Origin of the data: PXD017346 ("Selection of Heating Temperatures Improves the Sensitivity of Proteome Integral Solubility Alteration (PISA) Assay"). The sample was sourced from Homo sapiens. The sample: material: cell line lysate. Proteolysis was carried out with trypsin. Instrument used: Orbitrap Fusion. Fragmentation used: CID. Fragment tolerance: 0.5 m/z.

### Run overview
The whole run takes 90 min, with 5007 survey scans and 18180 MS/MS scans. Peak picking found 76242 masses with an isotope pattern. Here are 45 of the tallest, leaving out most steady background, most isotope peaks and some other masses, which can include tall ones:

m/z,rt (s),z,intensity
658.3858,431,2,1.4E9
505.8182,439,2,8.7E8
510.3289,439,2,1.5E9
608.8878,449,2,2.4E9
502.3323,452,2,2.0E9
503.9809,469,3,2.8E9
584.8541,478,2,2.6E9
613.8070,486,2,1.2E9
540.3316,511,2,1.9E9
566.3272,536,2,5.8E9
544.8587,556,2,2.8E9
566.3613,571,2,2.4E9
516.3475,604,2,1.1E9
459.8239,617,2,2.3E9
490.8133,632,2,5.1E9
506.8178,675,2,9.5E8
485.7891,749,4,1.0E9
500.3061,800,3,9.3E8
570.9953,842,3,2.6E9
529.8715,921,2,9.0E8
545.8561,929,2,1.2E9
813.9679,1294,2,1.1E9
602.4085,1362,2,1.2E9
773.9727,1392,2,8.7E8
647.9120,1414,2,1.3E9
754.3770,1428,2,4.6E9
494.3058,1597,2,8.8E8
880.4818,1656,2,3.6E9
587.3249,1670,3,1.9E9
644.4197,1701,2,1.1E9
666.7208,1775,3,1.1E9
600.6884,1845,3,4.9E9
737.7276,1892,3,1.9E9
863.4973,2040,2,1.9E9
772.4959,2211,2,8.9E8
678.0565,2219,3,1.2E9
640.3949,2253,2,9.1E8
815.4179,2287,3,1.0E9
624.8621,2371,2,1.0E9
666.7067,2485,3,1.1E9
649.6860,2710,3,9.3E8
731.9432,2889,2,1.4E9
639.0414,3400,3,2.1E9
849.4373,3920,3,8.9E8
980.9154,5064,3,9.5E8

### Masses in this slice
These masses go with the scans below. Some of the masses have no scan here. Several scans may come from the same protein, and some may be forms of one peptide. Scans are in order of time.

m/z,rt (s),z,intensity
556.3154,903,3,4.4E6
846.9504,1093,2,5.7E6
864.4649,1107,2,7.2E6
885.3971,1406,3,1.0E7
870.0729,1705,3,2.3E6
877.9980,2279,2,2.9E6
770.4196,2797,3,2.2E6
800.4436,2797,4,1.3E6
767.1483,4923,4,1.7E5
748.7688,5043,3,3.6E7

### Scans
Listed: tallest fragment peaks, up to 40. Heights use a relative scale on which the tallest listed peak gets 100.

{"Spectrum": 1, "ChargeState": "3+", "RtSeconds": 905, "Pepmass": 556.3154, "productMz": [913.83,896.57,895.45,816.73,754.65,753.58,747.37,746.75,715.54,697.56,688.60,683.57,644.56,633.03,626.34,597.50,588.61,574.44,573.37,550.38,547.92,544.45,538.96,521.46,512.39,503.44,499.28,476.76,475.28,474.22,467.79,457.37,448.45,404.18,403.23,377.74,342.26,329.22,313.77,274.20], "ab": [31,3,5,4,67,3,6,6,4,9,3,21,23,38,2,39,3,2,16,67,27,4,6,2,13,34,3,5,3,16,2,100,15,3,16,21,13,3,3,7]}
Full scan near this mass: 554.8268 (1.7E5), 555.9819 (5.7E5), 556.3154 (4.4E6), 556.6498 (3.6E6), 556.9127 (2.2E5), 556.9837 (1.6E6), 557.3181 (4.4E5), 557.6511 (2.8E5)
Suggested sequence: [TMT6plex]-VPAEGAPTAAVAEVR
ID confidence: 99%
What each peak is:
- y2, 274.20
- y3, 403.23
- y4, 474.22
- y5, 573.37
- y6, 644.56
- y7, 715.54
- y8, 816.73
- y9, 913.83
- y9^2, 457.37
- b1, 329.22
- b5, 683.57
- b6, 754.65
- b6^2, 377.74
- b10^2, 547.92
- b11^2, 597.50
- b12^2, 633.03
- y9-H2O^2, 448.45
- b9-H2O^2, 503.44
- b10-H2O^2, 538.96
- b11-H2O^2, 588.61
- b13-H2O^2, 688.60
- b9^2 or y11-H2O^2, 512.39
- b13^2 or y7-H2O, 697.56
- precursor-H2O^3, 550.38
- y3+i, 404.18
- y4+i, 475.28
- y5+i, 574.44

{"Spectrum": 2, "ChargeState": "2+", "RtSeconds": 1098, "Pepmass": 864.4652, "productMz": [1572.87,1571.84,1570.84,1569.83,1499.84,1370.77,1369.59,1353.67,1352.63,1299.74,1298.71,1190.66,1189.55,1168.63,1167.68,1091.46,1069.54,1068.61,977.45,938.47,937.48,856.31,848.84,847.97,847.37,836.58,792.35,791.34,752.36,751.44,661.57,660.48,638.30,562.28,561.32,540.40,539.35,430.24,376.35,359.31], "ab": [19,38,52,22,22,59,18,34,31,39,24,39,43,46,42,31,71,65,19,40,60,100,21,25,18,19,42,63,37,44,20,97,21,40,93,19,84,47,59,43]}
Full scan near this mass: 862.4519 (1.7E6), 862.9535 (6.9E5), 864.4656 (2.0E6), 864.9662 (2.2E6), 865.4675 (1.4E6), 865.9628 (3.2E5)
Suggested sequence: [TMT6plex]-EAMVMANNVYK[TMT6plex]
ID confidence: 99%
What each peak is:
- y1, 376.35
- y2, 539.35
- y3, 638.30
- y6, 937.48
- y7, 1068.61
- y8, 1167.68
- y9, 1298.71
- y10, 1369.59
- b1, 359.31
- b2, 430.24
- b3, 561.32
- b4, 660.48
- b5, 791.34
- b9, 1189.55
- b10, 1352.63
- precursor-NH3^2, 856.31
- y2+i, 540.40
- b3+i, 562.28
- b4+i, 661.57
- b5+i, 792.35
- y6+i, 938.47
- b9+i, 1190.66

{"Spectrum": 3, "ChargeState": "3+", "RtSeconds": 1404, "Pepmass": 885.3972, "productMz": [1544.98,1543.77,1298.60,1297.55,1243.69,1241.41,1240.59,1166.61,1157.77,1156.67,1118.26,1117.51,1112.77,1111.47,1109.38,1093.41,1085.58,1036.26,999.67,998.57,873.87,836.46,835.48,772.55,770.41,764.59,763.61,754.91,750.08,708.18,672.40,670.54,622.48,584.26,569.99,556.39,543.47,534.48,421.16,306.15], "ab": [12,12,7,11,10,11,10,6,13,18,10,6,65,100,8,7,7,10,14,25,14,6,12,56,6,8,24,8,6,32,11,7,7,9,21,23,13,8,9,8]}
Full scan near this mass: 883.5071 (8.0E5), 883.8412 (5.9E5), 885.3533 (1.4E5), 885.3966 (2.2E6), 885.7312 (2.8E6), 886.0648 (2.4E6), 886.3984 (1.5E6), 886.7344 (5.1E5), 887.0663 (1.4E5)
Suggested sequence: [TMT6plex]-TVIEYYSASNGEPDEDAYDMR
ID confidence: 99%
What each peak is:
- y2, 306.15
- y3, 421.16
- y4, 584.26
- y6, 770.41
- y9, 1111.47
- y9^2, 556.39
- y11, 1297.55
- y13^2, 750.08
- y19^2, 1112.77
- b3, 543.47
- b4, 672.40
- b5, 835.48
- b6, 998.57
- b7, 1085.58
- b8, 1156.67
- b9, 1243.69
- b9^2, 622.48
- b11^2, 708.18
- b12, 1543.77
- b12^2, 772.55
- b17^2, 1036.26
- b18^2, 1117.51
- y9-H2O, 1093.41
- b10-H2O^2, 670.54
- b12-H2O^2, 763.61
- y10 or b20^2, 1240.59
- b5+i, 836.46
- b6+i, 999.67
- b8+i, 1157.77
- y11+i, 1298.60

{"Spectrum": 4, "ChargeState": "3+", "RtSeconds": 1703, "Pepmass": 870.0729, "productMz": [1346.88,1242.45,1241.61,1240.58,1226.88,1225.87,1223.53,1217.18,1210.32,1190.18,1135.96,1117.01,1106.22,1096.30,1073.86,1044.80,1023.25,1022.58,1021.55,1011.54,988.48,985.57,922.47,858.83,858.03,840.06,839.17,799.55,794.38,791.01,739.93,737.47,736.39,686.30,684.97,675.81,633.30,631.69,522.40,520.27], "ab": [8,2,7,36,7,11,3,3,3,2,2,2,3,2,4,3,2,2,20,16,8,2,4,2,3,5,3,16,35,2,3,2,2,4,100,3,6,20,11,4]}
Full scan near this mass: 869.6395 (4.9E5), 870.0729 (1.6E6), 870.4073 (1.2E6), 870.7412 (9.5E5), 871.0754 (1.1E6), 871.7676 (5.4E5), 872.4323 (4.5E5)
Suggested sequence: [TMT6plex]-STNC[Carbamidomethyl]FGDNDPIDVC[Carbamidomethyl]EIGSK[TMT6plex] with a sodium ion in place of a proton (+21.982 Da); the site is not settled
ID confidence: 40%
What each peak is:
- y3, 520.27
- y4, 633.30
- y6, 922.47
- y7, 1021.55
- y10^2, 684.97
- y12^2, 799.55
- y17^2, 1096.30
- b7, 1011.54
- b9, 1240.58
- b12^2, 794.38
- b15^2, 988.48
- b18^2, 1117.01
- y7+i, 1022.58
- b9+i, 1241.61

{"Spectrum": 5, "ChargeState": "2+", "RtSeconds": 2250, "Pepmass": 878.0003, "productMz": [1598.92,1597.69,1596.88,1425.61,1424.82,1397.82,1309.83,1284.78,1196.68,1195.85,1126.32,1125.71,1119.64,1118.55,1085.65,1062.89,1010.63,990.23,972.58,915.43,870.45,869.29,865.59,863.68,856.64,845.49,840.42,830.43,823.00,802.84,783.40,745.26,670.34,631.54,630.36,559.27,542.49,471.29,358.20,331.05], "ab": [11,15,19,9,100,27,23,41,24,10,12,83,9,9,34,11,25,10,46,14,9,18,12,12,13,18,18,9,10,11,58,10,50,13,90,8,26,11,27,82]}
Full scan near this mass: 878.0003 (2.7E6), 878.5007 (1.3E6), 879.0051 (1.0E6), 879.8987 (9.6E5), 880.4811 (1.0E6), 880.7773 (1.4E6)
Suggested sequence: [TMT6plex]-QLAQLGGLDALDVGR
ID confidence: 99%
What each peak is:
- y3, 331.05
- y5, 559.27
- y6, 630.36
- y7, 745.26
- y9, 915.43
- y10, 972.58
- y11, 1085.65
- y13, 1284.78
- y14, 1397.82
- b1, 358.20
- b2, 471.29
- b3, 542.49
- b4, 670.34
- b5, 783.40
- b6, 840.42
- b8, 1010.63
- b9, 1125.71
- b10, 1196.68
- b11, 1309.83
- b12, 1424.82
- precursor-H2O^2, 869.29
- y6+i, 631.54

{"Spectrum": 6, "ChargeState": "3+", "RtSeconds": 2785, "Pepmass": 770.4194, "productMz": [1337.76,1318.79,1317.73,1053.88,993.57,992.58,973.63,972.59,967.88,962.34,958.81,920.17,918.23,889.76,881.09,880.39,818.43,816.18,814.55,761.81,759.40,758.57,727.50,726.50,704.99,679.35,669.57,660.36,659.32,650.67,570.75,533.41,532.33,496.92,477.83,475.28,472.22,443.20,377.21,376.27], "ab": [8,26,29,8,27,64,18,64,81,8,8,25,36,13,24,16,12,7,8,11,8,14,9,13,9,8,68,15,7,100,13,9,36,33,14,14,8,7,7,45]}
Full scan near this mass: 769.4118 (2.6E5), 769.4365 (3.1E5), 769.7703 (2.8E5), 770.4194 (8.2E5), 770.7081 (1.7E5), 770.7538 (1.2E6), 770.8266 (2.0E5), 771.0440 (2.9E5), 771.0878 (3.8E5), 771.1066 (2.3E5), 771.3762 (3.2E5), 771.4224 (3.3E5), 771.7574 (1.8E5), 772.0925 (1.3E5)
Suggested sequence: [TMT6plex]-GILDGESAPTFPESFGVK[TMT6plex]
ID confidence: 99%
What each peak is:
- y1, 376.27
- y2, 475.28
- y3, 532.33
- y4, 679.35
- y7, 992.58
- y7^2, 496.92
- y10, 1337.76
- y10^2, 669.57
- y11^2, 704.99
- b6, 814.55
- b8, 972.59
- b11, 1317.73
- b11^2, 659.32
- b14^2, 816.18
- b16^2, 918.23
- b17^2, 967.88
- y10-H2O^2, 660.36
- b11-H2O^2, 650.67
- b15-H2O^2, 880.39
- y1+i, 377.21
- y3+i, 533.41
- b8+i, 973.63
- y7+i, 993.57
- b11+i, 1318.79

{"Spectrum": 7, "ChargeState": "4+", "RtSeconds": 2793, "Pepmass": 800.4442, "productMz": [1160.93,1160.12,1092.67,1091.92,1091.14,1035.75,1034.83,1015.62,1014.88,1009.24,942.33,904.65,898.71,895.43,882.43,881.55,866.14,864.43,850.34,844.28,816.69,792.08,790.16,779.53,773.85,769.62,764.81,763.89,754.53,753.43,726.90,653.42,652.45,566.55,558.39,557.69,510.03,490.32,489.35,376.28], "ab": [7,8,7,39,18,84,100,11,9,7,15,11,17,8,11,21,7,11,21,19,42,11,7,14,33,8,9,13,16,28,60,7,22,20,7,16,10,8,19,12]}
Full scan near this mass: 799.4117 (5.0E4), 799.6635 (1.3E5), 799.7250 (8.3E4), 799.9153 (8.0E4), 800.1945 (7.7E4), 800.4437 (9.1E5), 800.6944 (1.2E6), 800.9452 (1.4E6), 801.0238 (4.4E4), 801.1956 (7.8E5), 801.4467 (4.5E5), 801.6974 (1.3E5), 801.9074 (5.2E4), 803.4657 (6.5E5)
Suggested sequence: [TMT6plex]-TGYTLESLK[TMT6plex]PC[Carbamidomethyl]LMDLHQTYLK[TMT6plex]
ID confidence: 90%
What each peak is:
- y1, 376.28
- y2, 489.35
- y3, 652.45
- y4, 753.43
- y5, 881.55
- y6^2, 510.03
- y7^2, 566.55
- b9^2, 726.90
- b14^2, 1034.83
- b15^2, 1091.14
- b16^2, 1160.12
- b16^3, 773.85
- y5-NH3, 864.43
- y2+i, 490.32
- y3+i, 653.42
- y4+i, 754.53
- y5+i, 882.43

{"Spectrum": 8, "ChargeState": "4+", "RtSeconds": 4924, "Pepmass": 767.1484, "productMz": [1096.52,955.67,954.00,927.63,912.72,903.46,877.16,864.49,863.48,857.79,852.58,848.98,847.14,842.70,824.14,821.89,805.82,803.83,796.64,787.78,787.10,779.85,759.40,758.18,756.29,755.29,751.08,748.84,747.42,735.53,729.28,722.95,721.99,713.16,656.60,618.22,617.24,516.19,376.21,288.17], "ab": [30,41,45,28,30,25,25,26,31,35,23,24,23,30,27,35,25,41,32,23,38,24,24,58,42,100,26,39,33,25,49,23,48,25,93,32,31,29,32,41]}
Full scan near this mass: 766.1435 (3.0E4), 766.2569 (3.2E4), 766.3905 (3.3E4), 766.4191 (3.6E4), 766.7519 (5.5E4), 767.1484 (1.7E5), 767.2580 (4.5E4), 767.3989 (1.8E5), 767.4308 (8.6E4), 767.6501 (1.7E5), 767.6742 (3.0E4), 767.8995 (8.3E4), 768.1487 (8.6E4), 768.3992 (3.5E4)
Suggested sequence: [TMT6plex]-LALEPDSPC[Carbamidomethyl]TFLSAGEDAVVFTIDLR
ID confidence: 90%
What each peak is:
- y2, 288.17
- y4, 516.19
- y5, 617.24
- y7, 863.48
- y15^2, 803.83
- y16^2, 877.16
- y17^2, 927.63
- b7, 955.67
- b5-H2O, 735.53
- b13-H2O^2, 821.89

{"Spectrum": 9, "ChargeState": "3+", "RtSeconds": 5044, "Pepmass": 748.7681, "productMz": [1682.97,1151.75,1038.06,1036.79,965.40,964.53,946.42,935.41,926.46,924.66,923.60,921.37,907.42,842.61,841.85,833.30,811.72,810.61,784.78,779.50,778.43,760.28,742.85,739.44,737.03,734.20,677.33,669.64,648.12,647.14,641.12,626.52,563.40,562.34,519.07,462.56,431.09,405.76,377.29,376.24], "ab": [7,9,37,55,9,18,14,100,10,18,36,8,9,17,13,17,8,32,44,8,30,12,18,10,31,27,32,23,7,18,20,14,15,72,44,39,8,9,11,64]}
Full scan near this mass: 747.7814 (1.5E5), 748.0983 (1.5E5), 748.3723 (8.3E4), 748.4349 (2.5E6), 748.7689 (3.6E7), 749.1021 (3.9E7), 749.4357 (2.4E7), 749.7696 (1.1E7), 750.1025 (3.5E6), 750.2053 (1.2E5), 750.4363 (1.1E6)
Suggested sequence: [TMT6plex]-ILGILALIDEGETDWK[TMT6plex]
ID confidence: 99%
What each peak is:
- y1, 376.24
- y2, 562.34
- y3, 677.33
- y4, 778.43
- y5, 907.42
- y6, 964.53
- b4, 626.52
- b5, 739.44
- b6, 810.61
- b6^2, 405.76
- b7, 923.60
- b7^2, 462.56
- b8, 1036.79
- b8^2, 519.07
- b9, 1151.75
- b10^2, 641.12
- b11^2, 669.64
- b12^2, 734.20
- b13^2, 784.78
- b14, 1682.97
- b14^2, 841.85
- b15^2, 935.41
- y6-H2O, 946.42
- b15-H2O^2 or b15-NH3^2, 926.46
- precursor-H2O^3, 742.85
- y1+i, 377.29
- y2+i, 563.40
- y4+i, 779.50
- b6+i, 811.72
- b7+i, 924.66
- y6+i, 965.40

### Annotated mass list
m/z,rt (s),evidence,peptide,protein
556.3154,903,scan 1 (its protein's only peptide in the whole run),[TMT6plex]-VPAEGAPTAAVAEVR,CTDP1 (rests on one peptide)
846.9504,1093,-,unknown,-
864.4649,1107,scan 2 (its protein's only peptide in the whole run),[TMT6plex]-EAMVMANNVYK[TMT6plex],ANAPC7 (rests on one peptide)
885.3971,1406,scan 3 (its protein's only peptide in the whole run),[TMT6plex]-TVIEYYSASNGEPDEDAYDMR,NAA20 (rests on one peptide)
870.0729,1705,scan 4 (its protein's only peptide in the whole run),[TMT6plex]-STNC[Carbamidomethyl]FGDNDPIDVC[Carbamidomethyl]EIGSK[TMT6plex] with a sodium ion in place of a proton (+21.982 Da); the site is not settled (only a guess),"PPA2, if the peptide is right (rests on one peptide)"
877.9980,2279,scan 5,[TMT6plex]-QLAQLGGLDALDVGR,ADPRH
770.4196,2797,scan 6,[TMT6plex]-GILDGESAPTFPESFGVK[TMT6plex],ADPRH
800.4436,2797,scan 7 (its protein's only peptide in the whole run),[TMT6plex]-TGYTLESLK[TMT6plex]PC[Carbamidomethyl]LMDLHQTYLK[TMT6plex],CCNA2 (rests on one peptide)
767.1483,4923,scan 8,[TMT6plex]-LALEPDSPC[Carbamidomethyl]TFLSAGEDAVVFTIDLR,DCAF8
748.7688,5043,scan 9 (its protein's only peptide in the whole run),[TMT6plex]-ILGILALIDEGETDWK[TMT6plex],PPA2 (rests on one peptide)

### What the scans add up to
- Scans 5 and 6: 2 peptides of ADP-ribosylhydrolase ARH1 (ADPRH, P54922). These scans cover residues 36-50 and 235-252 of its 357 residues.